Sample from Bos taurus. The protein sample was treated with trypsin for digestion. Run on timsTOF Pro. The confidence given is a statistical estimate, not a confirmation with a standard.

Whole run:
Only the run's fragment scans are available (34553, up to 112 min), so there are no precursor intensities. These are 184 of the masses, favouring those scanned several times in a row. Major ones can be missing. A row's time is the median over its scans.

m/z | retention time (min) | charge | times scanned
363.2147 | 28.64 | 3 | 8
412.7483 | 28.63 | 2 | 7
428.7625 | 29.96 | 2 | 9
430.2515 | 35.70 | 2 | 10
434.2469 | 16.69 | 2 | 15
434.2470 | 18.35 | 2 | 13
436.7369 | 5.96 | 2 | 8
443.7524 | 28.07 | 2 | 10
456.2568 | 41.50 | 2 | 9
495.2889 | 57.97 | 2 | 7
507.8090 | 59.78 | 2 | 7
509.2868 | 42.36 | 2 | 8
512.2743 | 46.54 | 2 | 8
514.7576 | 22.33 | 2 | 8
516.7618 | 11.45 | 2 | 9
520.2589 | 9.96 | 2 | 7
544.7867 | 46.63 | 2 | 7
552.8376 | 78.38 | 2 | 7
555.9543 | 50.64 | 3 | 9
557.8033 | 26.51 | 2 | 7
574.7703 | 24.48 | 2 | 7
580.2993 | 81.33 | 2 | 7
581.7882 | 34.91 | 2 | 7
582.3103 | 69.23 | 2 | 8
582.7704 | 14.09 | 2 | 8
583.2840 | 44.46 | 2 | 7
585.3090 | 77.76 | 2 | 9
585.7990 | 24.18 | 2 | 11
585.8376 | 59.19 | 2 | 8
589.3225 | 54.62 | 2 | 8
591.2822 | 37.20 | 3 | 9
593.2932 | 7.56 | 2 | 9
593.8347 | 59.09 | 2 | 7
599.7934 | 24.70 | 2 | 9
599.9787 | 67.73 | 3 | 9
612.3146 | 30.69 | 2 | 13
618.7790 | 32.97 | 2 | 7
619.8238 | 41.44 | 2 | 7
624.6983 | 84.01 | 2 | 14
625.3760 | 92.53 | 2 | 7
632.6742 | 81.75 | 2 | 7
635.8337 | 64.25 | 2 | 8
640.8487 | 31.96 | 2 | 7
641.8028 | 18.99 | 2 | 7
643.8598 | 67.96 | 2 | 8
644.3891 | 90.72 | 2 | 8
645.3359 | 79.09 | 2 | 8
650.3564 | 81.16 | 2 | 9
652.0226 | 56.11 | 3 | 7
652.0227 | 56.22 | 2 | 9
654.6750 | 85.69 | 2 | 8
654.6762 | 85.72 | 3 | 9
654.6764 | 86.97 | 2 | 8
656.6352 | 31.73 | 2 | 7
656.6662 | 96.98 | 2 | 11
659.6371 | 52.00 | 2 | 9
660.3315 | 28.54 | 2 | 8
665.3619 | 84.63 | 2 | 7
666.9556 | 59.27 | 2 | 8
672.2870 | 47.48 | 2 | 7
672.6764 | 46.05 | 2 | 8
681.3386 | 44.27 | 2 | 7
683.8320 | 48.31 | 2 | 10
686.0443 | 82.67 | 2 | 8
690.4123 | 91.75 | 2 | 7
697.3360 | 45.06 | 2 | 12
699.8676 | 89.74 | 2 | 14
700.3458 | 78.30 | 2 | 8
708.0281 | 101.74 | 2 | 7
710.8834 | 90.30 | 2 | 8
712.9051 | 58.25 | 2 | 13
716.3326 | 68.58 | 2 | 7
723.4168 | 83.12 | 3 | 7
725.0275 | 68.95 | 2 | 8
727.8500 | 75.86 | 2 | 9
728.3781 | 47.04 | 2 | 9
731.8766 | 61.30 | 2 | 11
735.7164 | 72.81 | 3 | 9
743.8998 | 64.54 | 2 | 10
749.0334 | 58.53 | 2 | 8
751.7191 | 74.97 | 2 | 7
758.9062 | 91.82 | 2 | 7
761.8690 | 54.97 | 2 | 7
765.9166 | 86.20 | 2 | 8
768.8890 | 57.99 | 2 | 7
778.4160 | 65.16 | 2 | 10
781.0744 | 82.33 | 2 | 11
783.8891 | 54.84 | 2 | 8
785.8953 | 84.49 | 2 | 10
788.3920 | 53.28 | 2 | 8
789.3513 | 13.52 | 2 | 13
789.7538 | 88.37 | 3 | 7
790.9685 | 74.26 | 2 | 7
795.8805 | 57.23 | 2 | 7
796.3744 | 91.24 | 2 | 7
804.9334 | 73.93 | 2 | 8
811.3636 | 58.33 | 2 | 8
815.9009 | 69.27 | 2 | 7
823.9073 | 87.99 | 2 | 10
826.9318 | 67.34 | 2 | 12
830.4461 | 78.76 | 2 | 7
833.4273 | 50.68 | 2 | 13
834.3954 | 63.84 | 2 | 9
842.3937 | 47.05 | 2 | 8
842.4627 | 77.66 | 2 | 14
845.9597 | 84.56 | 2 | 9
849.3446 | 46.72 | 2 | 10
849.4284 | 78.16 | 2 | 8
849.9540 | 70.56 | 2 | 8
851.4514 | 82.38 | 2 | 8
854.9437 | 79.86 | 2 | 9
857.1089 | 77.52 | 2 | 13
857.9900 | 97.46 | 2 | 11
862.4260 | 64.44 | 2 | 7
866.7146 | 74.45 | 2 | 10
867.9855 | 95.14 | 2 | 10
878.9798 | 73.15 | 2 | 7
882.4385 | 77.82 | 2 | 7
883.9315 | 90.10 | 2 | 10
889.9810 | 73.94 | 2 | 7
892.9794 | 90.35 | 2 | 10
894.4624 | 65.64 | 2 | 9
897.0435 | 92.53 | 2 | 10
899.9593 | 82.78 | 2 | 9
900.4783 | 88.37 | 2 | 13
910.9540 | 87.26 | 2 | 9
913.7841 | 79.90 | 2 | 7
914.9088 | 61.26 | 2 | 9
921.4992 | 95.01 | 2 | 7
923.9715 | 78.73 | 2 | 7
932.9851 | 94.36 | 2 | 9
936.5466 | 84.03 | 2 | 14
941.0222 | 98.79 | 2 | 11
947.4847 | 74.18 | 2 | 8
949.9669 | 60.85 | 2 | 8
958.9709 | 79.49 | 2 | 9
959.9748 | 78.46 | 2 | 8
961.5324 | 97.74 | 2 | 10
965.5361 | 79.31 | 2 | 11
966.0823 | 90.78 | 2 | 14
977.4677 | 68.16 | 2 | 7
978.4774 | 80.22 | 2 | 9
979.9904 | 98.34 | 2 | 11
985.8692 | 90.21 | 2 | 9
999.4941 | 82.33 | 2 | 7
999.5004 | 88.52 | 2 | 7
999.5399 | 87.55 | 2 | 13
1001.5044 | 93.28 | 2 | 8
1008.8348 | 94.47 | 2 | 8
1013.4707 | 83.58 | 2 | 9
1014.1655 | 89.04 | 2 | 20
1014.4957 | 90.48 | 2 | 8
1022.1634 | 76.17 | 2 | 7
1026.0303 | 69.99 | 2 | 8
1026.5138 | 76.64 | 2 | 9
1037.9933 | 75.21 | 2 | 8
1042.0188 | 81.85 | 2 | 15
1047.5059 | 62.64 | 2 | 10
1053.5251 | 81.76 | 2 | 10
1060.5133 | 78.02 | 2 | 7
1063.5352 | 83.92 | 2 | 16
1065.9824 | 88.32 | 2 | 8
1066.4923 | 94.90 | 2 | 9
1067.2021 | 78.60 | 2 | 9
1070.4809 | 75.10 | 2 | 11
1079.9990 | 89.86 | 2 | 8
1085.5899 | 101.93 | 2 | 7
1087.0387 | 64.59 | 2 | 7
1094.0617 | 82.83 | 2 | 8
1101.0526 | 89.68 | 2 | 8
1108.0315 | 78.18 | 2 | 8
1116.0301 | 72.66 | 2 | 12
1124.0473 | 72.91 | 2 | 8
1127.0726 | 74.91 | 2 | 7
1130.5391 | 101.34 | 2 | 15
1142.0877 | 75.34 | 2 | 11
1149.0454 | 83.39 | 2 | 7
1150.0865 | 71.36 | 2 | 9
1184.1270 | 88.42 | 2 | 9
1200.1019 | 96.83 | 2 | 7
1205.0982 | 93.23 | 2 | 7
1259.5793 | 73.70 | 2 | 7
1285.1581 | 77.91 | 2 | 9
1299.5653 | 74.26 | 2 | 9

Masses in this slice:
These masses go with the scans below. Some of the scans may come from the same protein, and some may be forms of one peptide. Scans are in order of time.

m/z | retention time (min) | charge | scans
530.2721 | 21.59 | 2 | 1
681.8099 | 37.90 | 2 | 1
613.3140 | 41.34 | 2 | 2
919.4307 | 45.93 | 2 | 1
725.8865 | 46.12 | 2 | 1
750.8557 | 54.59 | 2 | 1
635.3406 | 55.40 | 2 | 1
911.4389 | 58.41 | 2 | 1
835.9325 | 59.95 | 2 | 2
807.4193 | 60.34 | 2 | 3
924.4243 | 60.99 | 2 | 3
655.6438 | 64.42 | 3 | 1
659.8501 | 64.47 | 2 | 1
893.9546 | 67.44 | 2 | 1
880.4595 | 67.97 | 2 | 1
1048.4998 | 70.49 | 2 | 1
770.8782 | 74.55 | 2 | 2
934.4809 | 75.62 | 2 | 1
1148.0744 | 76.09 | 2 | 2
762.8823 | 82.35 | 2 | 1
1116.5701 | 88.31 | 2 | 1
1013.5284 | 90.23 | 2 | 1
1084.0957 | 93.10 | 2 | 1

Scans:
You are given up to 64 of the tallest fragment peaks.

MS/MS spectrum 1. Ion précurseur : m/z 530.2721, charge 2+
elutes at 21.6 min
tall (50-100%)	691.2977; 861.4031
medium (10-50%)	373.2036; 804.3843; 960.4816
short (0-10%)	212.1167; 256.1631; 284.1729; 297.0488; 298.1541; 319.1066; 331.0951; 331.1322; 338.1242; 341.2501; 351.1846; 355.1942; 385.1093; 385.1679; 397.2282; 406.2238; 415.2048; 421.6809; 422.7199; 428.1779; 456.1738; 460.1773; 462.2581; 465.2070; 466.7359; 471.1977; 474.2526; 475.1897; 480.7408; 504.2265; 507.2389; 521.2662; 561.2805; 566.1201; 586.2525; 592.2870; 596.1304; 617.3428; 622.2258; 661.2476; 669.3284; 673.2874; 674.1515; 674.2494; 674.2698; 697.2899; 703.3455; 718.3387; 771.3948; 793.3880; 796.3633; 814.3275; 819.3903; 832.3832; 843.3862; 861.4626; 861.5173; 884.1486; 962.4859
Putative peptide: VVGIC[Carbamidomethyl]GTPEK, confident, 99%
Source protein: Prostaglandin reductase 2 (PTGR2, Q32L99)
Marked peaks:
373.2036 y3
474.2526 y4
691.2977 y6
804.3843 y7
861.4031 y8
960.4816 y9
480.7408 y9^2
256.1631 b3
355.1942 y3-H2O
673.2874 y6-H2O
674.2698 y6-NH3
843.3862 y8-H2O
669.3284 b7-H2O
521.2662 parent-H2O^2
319.1066 internal C[Carbamidomethyl]GT
385.1679 internal GTPE

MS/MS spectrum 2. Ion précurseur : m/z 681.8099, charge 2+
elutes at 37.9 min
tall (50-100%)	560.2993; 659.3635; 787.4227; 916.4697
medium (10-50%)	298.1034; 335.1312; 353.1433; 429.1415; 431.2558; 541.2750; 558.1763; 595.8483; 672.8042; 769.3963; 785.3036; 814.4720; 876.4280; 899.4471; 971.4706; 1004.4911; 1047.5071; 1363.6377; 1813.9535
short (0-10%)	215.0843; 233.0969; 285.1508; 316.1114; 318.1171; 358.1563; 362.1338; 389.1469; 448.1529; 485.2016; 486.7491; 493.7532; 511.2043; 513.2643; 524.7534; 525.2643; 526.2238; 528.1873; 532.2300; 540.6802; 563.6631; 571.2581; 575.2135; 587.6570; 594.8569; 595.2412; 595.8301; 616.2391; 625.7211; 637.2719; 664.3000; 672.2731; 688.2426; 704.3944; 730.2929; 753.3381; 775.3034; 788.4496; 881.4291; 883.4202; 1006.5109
Putative peptide: EGEMEQVENGLK, confident, 99%
Source protein: Plasma serine protease inhibitor (SERPINA5, Q9N2I2)
Marked peaks:
431.2558 y4
560.2993 y5
659.3635 y6
787.4227 y7
916.4697 y8
1047.5071 y9
316.1114 b3
899.4471 y8-NH3
298.1034 b3-H2O
429.1415 b4-H2O
558.1763 b5-H2O
785.3036 b7-H2O
672.8042 parent-H2O^2
285.1508 internal NGL
389.1469 internal MEQ

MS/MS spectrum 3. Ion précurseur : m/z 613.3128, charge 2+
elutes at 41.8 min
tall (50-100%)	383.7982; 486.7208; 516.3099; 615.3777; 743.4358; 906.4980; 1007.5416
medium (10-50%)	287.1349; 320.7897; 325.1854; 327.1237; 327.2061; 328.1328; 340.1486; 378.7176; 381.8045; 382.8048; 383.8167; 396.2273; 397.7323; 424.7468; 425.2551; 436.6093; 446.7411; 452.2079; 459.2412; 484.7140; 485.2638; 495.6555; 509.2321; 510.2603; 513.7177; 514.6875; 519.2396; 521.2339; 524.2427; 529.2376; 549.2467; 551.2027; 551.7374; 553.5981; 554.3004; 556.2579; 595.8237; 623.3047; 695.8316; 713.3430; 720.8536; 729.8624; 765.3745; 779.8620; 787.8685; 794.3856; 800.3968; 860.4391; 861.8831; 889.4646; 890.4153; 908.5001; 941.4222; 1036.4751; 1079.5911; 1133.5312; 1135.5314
Putative peptide: M[Oxidation]ATYQVVELR, confident, 99%
Source protein: Sad1 and UNC84 domain containing 2 (SUN2, F6PTU3)
Marked peaks:
516.3099 y4
615.3777 y5
743.4358 y6
906.4980 y7
1007.5416 y8
889.4646 y7-NH3

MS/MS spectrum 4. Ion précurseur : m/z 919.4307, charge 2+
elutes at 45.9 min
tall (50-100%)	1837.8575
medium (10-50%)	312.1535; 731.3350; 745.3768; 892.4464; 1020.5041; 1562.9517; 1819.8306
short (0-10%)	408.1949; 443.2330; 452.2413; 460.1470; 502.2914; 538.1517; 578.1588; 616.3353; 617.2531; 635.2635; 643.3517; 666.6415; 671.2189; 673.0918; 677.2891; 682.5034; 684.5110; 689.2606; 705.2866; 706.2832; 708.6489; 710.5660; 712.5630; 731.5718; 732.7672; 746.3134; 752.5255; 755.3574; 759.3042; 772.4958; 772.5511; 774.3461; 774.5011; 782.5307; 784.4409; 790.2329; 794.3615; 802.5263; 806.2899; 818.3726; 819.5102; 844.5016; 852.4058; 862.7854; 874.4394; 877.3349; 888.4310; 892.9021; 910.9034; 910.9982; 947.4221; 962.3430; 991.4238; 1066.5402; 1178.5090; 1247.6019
Putative peptide: ISENM[Oxidation]NLQFENQLNK, fairly confident, 90%
Source protein: Cell division cycle and apoptosis regulator protein 1 (CCAR1, Q17R04)
Marked peaks:
502.2914 y4
616.3353 y5
745.3768 y6
892.4464 y7
1020.5041 y8
705.2866 b6
818.3726 b7
874.4394 y7-H2O
312.1535 b3-H2O
677.2891 a6
1837.8575 parent

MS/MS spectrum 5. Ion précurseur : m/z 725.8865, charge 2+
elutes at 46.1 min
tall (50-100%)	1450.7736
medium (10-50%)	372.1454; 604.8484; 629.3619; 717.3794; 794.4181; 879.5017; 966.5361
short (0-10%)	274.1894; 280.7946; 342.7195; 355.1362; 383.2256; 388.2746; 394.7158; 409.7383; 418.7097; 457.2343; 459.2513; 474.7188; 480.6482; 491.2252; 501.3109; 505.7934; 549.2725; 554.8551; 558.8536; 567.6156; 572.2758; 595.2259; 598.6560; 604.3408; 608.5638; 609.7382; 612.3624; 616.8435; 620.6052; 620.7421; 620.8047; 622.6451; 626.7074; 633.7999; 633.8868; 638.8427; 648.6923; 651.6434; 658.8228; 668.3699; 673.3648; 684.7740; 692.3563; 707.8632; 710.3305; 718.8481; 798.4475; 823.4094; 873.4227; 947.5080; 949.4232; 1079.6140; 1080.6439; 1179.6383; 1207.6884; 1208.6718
Putative peptide: DQQLSHLQNLVR, confident, 99%
Source protein: Golgin B1 (GOLGB1, A0AAA9SMB5)
Marked peaks:
274.1894 y2
501.3109 y4
629.3619 y5
879.5017 y7
966.5361 y8
1079.6140 y9
1207.6884 y10
604.3408 y10^2
668.3699 y11^2
372.1454 b3
572.2758 b5
638.8427 b11^2
717.3794 parent-NH3^2
457.2343 internal QQLS

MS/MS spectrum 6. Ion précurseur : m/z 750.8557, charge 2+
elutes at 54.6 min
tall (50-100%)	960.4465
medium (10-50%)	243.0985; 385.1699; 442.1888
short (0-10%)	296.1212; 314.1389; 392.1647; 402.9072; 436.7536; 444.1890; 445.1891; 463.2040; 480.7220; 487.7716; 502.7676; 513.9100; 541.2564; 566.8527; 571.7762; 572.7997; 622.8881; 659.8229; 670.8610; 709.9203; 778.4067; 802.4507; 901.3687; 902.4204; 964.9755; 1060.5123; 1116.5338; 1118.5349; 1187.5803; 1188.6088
Putative peptide: [Acetyl]-AEAAGVPAESLAGC[Carbamidomethyl]R, confident, 99%
Source protein: Exosome complex component RRP40 (EXOSC3, Q3T0E1)
Marked peaks:
392.1647 y3
463.2040 y4
960.4465 y9
480.7220 y9^2
1116.5338 y11
1187.5803 y12
243.0985 b2
314.1389 b3
385.1699 b4
442.1888 b5
541.2564 b6
296.1212 b3-H2O

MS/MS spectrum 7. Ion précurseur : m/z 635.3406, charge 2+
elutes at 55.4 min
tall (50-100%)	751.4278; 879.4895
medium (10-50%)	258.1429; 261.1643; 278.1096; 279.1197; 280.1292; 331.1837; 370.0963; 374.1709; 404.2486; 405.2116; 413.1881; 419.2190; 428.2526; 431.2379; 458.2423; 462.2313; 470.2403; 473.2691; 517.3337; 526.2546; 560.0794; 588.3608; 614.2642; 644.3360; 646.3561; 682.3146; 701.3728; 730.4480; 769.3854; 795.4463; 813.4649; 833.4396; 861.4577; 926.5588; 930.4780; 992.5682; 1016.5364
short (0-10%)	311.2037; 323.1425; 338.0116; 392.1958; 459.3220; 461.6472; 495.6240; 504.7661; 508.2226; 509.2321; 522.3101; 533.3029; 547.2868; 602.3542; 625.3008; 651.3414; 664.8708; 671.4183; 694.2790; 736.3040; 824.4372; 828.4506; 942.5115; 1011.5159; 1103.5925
Putative peptide: YNLQYALAVSK, confident, 99%
Source protein: Periodic tryptophan protein 2 homolog (PWP2, E1BL00)
Marked peaks:
404.2486 y4
517.3337 y5
588.3608 y6
751.4278 y7
879.4895 y8
992.5682 y9
278.1096 b2
682.3146 b5
431.2379 y8-H2O^2
374.1709 b3-NH3
258.1429 internal AVS
405.2116 internal LQY

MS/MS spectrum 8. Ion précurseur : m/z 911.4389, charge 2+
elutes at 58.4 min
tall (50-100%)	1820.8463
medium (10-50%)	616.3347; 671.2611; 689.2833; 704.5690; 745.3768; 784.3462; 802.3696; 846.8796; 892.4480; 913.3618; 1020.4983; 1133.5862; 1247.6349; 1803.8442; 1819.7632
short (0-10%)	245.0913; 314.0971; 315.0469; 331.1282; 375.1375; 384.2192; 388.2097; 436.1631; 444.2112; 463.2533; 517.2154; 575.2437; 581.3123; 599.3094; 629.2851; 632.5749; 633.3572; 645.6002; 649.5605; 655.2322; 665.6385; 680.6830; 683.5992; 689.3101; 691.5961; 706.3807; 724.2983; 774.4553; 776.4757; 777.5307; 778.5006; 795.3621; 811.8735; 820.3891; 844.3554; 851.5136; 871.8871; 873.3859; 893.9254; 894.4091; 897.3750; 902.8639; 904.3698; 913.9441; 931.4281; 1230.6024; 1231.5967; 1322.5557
Relative to scan 4, this peptide measures about 15.98 Da lighter. Shared peaks include scan 4's y5, y6, y7 and y8.
Putative peptide: ISENMNLQFENQLNK, confident, 99%
Source protein: Cell division cycle and apoptosis regulator protein 1 (CCAR1, Q17R04)
Marked peaks:
616.3347 y5
745.3768 y6
892.4480 y7
1020.4983 y8
1133.5862 y9
1247.6349 y10
444.2112 b4
575.2437 b5
689.2833 b6
802.3696 b7
599.3094 y5-NH3
1230.6024 y10-NH3
784.3462 b7-H2O
1231.5967 y10-NH3 iso1

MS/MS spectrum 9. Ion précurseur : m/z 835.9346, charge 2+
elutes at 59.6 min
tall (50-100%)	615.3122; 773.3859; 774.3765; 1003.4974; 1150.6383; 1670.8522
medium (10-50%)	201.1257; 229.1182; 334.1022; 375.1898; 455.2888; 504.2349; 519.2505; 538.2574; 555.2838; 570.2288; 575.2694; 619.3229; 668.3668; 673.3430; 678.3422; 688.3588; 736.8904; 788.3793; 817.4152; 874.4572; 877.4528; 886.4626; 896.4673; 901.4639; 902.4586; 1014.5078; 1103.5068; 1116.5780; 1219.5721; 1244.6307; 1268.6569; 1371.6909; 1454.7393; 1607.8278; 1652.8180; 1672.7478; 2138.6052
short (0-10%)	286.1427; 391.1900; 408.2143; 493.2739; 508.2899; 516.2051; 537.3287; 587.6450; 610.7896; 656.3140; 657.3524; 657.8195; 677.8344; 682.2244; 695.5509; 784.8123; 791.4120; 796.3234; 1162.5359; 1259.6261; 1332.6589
Putative peptide: AQVQQLEVSLAEAER, confident, 99%
Source protein: Golgin B1 (GOLGB1, A0AAA9SMB5)
Marked peaks:
375.1898 y3
504.2349 y4
575.2694 y5
688.3588 y6
874.4572 y8
1003.4974 y9
1116.5780 y10
1244.6307 y11
555.2838 b5
668.3668 b6
896.4673 b8
286.1427 y2-H2O
677.8344 y12-H2O^2
678.3422 y12-NH3^2
1454.7393 y13-NH3
791.4120 y14-H2O^2
538.2574 b5-NH3
1670.8522 parent

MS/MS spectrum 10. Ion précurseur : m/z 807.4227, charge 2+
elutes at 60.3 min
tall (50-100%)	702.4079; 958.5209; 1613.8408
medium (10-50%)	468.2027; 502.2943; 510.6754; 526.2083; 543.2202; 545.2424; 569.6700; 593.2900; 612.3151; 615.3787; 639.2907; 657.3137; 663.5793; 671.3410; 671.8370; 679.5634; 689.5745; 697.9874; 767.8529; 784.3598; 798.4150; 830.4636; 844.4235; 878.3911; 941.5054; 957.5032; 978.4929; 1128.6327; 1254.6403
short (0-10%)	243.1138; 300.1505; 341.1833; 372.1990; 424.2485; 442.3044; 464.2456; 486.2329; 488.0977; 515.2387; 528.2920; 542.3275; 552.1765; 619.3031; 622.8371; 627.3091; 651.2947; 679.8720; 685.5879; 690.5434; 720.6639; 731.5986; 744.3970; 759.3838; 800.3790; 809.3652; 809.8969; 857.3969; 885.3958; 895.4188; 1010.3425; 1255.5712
Putative peptide: QELDGIQQSLQNIK, fairly confident, 90%
Source protein: Golgin A3 (GOLGA3, A0AAA9SFD3)
Marked peaks:
502.2943 y4
615.3787 y5
702.4079 y6
830.4636 y7
958.5209 y8
1128.6327 y10
941.5054 y8-NH3
468.2027 b4-H2O
526.2083 b5-NH3
639.2907 b6-NH3
895.4188 b8-NH3
798.4150 parent-H2O^2
1613.8408 parent

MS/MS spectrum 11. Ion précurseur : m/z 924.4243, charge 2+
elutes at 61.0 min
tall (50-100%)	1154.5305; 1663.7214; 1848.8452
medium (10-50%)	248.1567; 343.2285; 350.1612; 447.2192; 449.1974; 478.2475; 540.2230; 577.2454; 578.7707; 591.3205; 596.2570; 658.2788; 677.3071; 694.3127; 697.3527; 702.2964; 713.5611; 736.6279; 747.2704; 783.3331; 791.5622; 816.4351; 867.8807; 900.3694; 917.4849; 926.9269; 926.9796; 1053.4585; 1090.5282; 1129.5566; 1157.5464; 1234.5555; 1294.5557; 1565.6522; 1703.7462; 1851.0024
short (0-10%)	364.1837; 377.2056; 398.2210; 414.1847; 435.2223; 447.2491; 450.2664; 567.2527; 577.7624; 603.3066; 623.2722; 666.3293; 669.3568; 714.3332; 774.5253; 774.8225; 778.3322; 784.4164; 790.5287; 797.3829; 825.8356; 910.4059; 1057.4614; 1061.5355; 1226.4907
Putative peptide: IAVYSC[Carbamidomethyl]PFDGM[Oxidation]ITETK, confident, 99%
Source protein: T-complex protein 1 subunit theta (CCT8, Q3ZCI9)
Marked peaks:
248.1567 y2
377.2056 y3
478.2475 y4
591.3205 y5
910.4059 y8
1057.4614 y9
1154.5305 y10
577.7624 y10^2
1663.7214 y14
867.8807 y15^2
447.2491 b4
694.3127 b6
1053.4585 b9
1090.5282 y10-CH4SO

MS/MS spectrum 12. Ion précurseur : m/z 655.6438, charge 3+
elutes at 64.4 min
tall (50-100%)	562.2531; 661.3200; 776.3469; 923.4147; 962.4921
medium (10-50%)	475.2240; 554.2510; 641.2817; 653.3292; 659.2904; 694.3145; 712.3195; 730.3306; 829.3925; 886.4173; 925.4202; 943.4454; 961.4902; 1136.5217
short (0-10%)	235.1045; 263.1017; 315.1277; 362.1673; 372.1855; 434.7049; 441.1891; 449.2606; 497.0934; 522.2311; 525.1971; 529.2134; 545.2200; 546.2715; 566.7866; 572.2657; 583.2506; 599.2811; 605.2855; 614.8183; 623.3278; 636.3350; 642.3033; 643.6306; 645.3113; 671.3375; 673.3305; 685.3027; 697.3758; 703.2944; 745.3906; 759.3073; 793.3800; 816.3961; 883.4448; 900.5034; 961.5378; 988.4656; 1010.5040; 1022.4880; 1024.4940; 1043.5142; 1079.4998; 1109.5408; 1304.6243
Putative peptide: GTGGVDTAAVGGVFDVSNADR, confident, 99%
Source protein: Creatine kinase B-type (CKB, Q5EA61)
Marked peaks:
475.2240 y4
562.2531 y5
661.3200 y6
776.3469 y7
923.4147 y8
1022.4880 y9
1079.4998 y10
1136.5217 y11
372.1855 b5
659.2904 b8
730.3306 b9
829.3925 b10
886.4173 b11
943.4454 b12
545.2200 y5-NH3
645.3113 y13-NH3^2
641.2817 b8-H2O
712.3195 b9-H2O
925.4202 b12-H2O
1024.4940 b13-H2O
235.1045 internal FD-CO
263.1017 internal FD
362.1673 internal VFD

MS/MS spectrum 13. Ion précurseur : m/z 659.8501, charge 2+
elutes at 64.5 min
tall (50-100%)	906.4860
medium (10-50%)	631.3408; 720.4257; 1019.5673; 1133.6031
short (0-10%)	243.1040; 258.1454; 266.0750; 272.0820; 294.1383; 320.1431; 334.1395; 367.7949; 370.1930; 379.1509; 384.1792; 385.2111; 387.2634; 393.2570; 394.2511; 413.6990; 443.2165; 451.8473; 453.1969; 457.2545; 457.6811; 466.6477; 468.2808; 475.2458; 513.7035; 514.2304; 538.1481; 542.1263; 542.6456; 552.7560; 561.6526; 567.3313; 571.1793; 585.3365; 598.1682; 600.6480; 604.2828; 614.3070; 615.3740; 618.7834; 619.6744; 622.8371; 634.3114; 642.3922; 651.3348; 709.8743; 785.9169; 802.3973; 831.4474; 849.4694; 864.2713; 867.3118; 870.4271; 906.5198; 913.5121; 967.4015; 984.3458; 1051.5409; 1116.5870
Putative peptide: GQNLGEVDIFVK, confident, 99%
Source protein: InaD-like protein (PATJ, A0A3Q1MW68)
Marked peaks:
720.4257 y6
849.4694 y7
906.4860 y8
1019.5673 y9
1133.6031 y10
631.3408 y11^2
831.4474 y7-H2O
1116.5870 y10-NH3
622.8371 y11-NH3^2
651.3348 parent-NH3^2

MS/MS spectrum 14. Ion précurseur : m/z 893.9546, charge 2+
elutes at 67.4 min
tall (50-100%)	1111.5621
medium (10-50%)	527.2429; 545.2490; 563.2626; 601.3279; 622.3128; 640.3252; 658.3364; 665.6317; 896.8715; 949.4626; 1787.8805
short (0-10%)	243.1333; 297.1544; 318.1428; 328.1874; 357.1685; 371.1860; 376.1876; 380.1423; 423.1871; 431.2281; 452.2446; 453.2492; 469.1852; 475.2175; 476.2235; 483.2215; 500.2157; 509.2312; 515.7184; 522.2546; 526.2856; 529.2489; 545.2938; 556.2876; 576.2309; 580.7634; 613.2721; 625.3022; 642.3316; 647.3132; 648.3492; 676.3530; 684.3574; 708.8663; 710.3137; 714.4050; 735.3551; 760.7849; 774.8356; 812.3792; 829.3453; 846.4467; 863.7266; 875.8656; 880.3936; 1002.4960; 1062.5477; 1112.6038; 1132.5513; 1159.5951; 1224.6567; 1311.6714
Putative peptide: SSISTSLPDANLPDTIR, fairly confident, 90%
Source protein: InaD-like protein (PATJ, A0A3Q1MW68)
Marked peaks:
601.3279 y5
714.4050 y6
1111.5621 y10
556.2876 y10^2
1224.6567 y11
1311.6714 y12
476.2235 b5
563.2626 b6
676.3530 b7
357.1685 b4-H2O
545.2490 b6-H2O
658.3364 b7-H2O
648.3492 a7

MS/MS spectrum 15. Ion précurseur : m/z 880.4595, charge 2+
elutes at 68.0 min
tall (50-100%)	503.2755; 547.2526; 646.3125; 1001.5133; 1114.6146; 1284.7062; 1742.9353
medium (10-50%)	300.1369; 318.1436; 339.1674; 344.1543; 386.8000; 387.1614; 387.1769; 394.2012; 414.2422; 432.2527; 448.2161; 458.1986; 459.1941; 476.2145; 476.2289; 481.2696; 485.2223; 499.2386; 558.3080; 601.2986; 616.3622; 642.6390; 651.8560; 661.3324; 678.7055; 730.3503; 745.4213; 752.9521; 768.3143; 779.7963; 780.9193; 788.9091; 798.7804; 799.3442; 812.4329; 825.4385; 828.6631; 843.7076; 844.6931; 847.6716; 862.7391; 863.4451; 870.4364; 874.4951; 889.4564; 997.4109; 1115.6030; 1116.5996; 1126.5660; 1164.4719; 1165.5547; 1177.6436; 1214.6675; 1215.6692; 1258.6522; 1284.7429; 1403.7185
Putative peptide: M[Oxidation]VASAAVLEQQLEQVK, fairly confident, 90%
Source protein: Golgin A3 (GOLGA3, A0AAA9SFD3)
Marked peaks:
503.2755 y4
616.3622 y5
1001.5133 y8
1114.6146 y9
1284.7062 y11
318.1436 b3
476.2145 b5
547.2526 b6
646.3125 b7
300.1369 b3-H2O
387.1769 b4-H2O
458.1986 b5-H2O
870.4364 b9-H2O
1126.5660 b11-H2O
448.2161 a5

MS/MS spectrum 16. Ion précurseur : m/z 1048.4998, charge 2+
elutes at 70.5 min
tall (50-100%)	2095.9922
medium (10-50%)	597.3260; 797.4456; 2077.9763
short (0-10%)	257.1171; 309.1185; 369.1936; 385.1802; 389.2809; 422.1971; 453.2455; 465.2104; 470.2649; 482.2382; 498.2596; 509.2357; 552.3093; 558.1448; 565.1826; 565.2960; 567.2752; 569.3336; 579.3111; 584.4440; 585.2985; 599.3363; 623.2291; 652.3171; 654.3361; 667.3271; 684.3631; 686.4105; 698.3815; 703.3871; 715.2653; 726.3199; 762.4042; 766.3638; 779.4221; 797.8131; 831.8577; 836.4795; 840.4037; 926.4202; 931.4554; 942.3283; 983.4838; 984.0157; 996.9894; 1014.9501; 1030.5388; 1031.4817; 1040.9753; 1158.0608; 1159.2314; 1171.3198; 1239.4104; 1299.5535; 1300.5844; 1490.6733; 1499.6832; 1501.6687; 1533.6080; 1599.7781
Putative peptide: QGAQIVSLPEC[Carbamidomethyl]FNSPYGTK, fairly confident, 90%
Source protein: Omega-amidase NIT2 (NIT2, Q2T9R6)
Marked peaks:
565.2960 y5
652.3171 y6
766.3638 y7
1299.5535 y11
1499.6832 y13
257.1171 b3
385.1802 b4
498.2596 b5
597.3260 b6
684.3631 b7
797.4456 b8
579.3111 b6-H2O
667.3271 b7-NH3
779.4221 b8-H2O
470.2649 a5
569.3336 a6
2095.9922 parent

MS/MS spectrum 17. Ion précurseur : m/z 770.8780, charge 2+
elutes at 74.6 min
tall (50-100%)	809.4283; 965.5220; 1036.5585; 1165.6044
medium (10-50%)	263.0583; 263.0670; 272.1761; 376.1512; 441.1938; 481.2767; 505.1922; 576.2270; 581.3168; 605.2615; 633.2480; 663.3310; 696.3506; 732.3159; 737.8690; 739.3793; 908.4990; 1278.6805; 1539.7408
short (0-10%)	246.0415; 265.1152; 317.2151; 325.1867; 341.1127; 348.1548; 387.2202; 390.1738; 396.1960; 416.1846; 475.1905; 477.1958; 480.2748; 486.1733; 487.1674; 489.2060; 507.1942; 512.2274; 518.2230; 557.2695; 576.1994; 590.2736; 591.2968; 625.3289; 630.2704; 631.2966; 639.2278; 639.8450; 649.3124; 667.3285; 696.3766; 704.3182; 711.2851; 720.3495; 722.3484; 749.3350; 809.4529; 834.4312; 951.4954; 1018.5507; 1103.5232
Putative peptide: DM[Oxidation]LEAGVLDTYLGK, confident, 99%
Source protein: T-complex protein 1 subunit theta (CCT8, Q3ZCI9)
Marked peaks:
317.2151 y3
480.2748 y4
696.3506 y6
809.4283 y7
908.4990 y8
965.5220 y9
1036.5585 y10
1165.6044 y11
1278.6805 y12
639.8450 y12^2
263.0670 b2
376.1512 b3
505.1922 b4
576.2270 b5
633.2480 b6
732.3159 b7
1018.5507 y10-H2O
441.1938 b4-CH4SO
512.2274 b5-CH4SO
348.1548 a3
477.1958 a4
704.3182 a7
265.1152 internal TY

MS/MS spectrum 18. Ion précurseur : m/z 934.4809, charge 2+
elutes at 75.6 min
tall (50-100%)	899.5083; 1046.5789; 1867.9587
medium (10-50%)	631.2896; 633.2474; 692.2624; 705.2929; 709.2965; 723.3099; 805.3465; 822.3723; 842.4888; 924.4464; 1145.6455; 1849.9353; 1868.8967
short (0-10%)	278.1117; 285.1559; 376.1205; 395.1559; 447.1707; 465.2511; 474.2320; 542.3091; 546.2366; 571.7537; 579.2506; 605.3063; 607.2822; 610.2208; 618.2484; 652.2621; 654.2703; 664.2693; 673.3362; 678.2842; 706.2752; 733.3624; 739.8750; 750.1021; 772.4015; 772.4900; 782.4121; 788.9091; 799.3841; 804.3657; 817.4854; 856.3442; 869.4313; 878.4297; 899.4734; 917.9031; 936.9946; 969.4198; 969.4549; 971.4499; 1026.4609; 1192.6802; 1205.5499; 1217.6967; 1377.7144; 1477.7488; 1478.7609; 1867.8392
Putative peptide: LYNTC[Carbamidomethyl]AVFGPDGTLLVK, fairly confident, 90%
Source protein: Omega-amidase NIT2 (NIT2, Q2T9R6)
Marked peaks:
842.4888 y8
899.5083 y9
1046.5789 y10
1145.6455 y11
1477.7488 y14
723.3099 b6
822.3723 b7
1026.4609 b9
474.2320 b4-H2O
705.2929 b6-H2O
706.2752 b6-NH3
804.3657 b7-H2O
805.3465 b7-NH3
278.1117 internal YN
1478.7609 y14 iso1

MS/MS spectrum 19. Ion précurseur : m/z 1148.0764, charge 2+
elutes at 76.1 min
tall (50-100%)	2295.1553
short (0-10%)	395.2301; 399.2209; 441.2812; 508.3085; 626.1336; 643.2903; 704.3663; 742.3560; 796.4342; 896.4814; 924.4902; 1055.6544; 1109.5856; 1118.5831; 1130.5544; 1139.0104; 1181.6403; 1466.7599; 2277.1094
Putative peptide: AVVEVDESGTQAAAATGMVITFK, fairly confident, 90%
Source protein: Plasma serine protease inhibitor (SERPINA5, Q9N2I2)
Marked peaks:
395.2301 y3
508.3085 y4
896.4814 y8
1109.5856 y11
1466.7599 y15
399.2209 b4
742.3560 b7

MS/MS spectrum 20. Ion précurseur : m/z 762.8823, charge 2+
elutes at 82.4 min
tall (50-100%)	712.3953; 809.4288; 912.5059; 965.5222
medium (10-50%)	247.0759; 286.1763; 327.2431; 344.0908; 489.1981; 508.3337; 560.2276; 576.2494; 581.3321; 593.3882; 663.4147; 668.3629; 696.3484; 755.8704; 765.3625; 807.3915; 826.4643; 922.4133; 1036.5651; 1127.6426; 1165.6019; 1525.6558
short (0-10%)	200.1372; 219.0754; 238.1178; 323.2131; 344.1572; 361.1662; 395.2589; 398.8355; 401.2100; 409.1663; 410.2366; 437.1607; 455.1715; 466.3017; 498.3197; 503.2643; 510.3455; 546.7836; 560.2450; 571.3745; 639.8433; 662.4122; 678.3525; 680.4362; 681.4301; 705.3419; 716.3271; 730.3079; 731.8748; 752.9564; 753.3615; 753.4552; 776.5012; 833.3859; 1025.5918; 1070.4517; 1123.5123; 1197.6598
Against scan 17, this peptide measures about 15.99 Da lighter. Shared peaks include that scan's y6, y7, y9, y10, y11 and y12^2. Shifted by that mass: scan 17's b2 to 247.0759, b4 to 489.1981, b5 to 560.2450, b7 to 716.3271.
Putative peptide: DMLEAGVLDTYLGK, confident, 99%
Source protein: T-complex protein 1 subunit theta (CCT8, Q3ZCI9)
Marked peaks:
581.3321 y5
696.3484 y6
809.4288 y7
965.5222 y9
1036.5651 y10
1165.6019 y11
639.8433 y12^2
247.0759 b2
489.1981 b4
560.2450 b5
716.3271 b7
678.3525 y6-H2O
219.0754 a2
Likely interfering peptide: VLLATLSIPITPER, 2+, precursor 761.96. Ions: y3 401.2100, y6 712.3953, y8 912.5059, y9 1025.5918

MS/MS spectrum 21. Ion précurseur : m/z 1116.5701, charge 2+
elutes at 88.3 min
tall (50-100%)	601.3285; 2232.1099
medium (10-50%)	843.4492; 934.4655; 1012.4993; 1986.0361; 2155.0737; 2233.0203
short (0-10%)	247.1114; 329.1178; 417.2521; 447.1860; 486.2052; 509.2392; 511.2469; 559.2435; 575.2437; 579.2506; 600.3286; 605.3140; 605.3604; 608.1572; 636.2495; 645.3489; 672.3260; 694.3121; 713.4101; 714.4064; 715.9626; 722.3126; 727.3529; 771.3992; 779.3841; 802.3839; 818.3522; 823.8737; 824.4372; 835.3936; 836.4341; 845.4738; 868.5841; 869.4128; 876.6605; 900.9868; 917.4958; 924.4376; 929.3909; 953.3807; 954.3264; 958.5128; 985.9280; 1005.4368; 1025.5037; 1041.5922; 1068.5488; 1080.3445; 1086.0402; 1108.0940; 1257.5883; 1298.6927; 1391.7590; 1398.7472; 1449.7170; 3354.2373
Putative peptide: VM[Oxidation]QEAFLVQEVVELPVTER, confident, 99%
Source protein: TBC1 domain family member 10A (TBC1D10A, F1MB46)
Marked peaks:
601.3285 y5
714.4064 y6
843.4492 y7
1041.5922 y9
1298.6927 y11
1986.0361 y17
247.1114 b2
575.2437 b5
722.3126 b6
835.3936 b7
934.4655 b8
486.2052 b4-H2O
511.2469 b5-CH4SO
771.3992 b7-CH4SO

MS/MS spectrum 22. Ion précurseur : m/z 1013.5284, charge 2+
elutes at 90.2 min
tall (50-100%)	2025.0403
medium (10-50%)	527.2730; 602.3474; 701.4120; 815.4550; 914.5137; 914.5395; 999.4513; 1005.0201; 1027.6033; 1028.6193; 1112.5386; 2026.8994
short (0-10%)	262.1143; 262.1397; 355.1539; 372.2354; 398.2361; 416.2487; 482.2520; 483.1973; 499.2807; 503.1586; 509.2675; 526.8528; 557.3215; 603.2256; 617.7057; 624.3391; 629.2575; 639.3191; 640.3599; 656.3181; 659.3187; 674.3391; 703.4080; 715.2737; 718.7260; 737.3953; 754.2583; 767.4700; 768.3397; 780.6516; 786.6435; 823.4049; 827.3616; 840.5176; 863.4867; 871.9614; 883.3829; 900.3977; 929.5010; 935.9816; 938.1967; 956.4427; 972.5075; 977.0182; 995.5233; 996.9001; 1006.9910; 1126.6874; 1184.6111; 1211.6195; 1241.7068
Putative peptide: GVLQEEEDVLVNVNLLDK, confident, 99%
Source protein: Spliceosome associated factor 1, recruiter of U4/U6.U5 tri-snRNP (SART1, F1MZ21)
Marked peaks:
262.1397 y2
602.3474 y5
701.4120 y6
815.4550 y7
914.5395 y8
1027.6033 y9
1126.6874 y10
1241.7068 y11
398.2361 b4
527.2730 b5
656.3181 b6
900.3977 b8
999.4513 b9
1112.5386 b10
1211.6195 b11
509.2675 b5-H2O
768.3397 b7-NH3
883.3829 b8-NH3
499.2807 a5
1005.0201 parent-NH3^2
503.1586 internal EEED

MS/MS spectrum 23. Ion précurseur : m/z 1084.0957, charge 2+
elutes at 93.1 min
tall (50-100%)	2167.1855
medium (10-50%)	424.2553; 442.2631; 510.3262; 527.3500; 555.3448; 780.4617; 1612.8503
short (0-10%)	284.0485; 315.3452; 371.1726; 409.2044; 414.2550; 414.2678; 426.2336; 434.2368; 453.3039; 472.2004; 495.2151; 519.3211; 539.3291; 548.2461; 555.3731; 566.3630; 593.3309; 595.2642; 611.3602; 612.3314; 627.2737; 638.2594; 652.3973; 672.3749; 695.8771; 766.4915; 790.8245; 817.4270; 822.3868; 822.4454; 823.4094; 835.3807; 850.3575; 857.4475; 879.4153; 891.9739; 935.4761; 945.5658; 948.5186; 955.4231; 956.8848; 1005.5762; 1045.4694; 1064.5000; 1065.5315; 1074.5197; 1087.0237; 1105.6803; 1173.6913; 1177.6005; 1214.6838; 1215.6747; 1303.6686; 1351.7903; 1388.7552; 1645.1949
Putative peptide: SAILGLPQPLLELNDSPVYK, confident, 99%
Source protein: Exportin-5 (XPO5, A0A3Q1ME79)
Marked peaks:
593.3309 y5
822.3868 y7
935.4761 y8
1177.6005 y10
1612.8503 y14
891.9739 y16^2
948.5186 y17^2
442.2631 b5
555.3448 b6
652.3973 b7
780.4617 b8
424.2553 b5-H2O
414.2678 a5
527.3500 a6
2167.1855 parent
472.2004 internal ELND

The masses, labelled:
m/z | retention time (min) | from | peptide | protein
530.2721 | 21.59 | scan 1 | VVGIC[Carbamidomethyl]GTPEK | PTGR2
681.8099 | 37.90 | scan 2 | EGEMEQVENGLK | SERPINA5
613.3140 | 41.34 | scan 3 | M[Oxidation]ATYQVVELR | SUN2
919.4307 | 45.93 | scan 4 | ISENM[Oxidation]NLQFENQLNK | CCAR1
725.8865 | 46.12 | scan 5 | DQQLSHLQNLVR | GOLGB1
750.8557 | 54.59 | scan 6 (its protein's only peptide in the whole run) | [Acetyl]-AEAAGVPAESLAGC[Carbamidomethyl]R | EXOSC3 (rests on one peptide)
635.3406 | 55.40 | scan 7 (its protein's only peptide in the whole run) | YNLQYALAVSK | PWP2 (rests on one peptide)
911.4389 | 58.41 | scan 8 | ISENMNLQFENQLNK | CCAR1
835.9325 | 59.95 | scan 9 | AQVQQLEVSLAEAER | GOLGB1
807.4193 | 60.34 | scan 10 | QELDGIQQSLQNIK | GOLGA3
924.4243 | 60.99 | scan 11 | IAVYSC[Carbamidomethyl]PFDGM[Oxidation]ITETK | CCT8
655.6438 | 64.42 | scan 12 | GTGGVDTAAVGGVFDVSNADR | CKB
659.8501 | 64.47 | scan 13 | GQNLGEVDIFVK | PATJ
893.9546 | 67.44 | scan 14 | SSISTSLPDANLPDTIR | PATJ
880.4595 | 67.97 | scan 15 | M[Oxidation]VASAAVLEQQLEQVK | GOLGA3
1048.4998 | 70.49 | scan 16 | QGAQIVSLPEC[Carbamidomethyl]FNSPYGTK | NIT2
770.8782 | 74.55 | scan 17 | DM[Oxidation]LEAGVLDTYLGK | CCT8
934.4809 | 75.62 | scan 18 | LYNTC[Carbamidomethyl]AVFGPDGTLLVK | NIT2
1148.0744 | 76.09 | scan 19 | AVVEVDESGTQAAAATGMVITFK | SERPINA5
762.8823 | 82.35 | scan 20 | DMLEAGVLDTYLGK | CCT8
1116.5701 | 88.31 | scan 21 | VM[Oxidation]QEAFLVQEVVELPVTER | TBC1D10A
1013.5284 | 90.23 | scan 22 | GVLQEEEDVLVNVNLLDK | SART1
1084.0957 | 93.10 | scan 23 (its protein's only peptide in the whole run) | SAILGLPQPLLELNDSPVYK | XPO5 (rests on one peptide)

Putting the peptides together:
- Scans 2 and 19: 2 peptides of Plasma serine protease inhibitor (SERPINA5, Q9N2I2). These scans cover residues 268-279 and 347-369 of its 404 residues.
- Scans 5 and 9: 2 peptides of Golgin B1 (GOLGB1, A0AAA9SMB5). These scans cover residues 774-788 and 2988-2999 of its 3273 residues.
- Scans 10 and 15: 2 peptides of Golgin A3 (GOLGA3, A0AAA9SFD3). These scans cover residues 676-691 and 1305-1318 of its 1496 residues.
- Scans 11, 17 and 20: 2 peptides of T-complex protein 1 subunit theta (CCT8, Q3ZCI9). These scans cover residues 239-254 and 491-504 of its 548 residues.
- Scans 13 and 14: 2 peptides of InaD-like protein (PATJ, A0A3Q1MW68). These scans cover residues 154-165 and 226-242 of its 1913 residues.
- Scans 16 and 18: 2 peptides of Omega-amidase NIT2 (NIT2, Q2T9R6). These scans cover residues 34-52 and 93-109 of its 276 residues.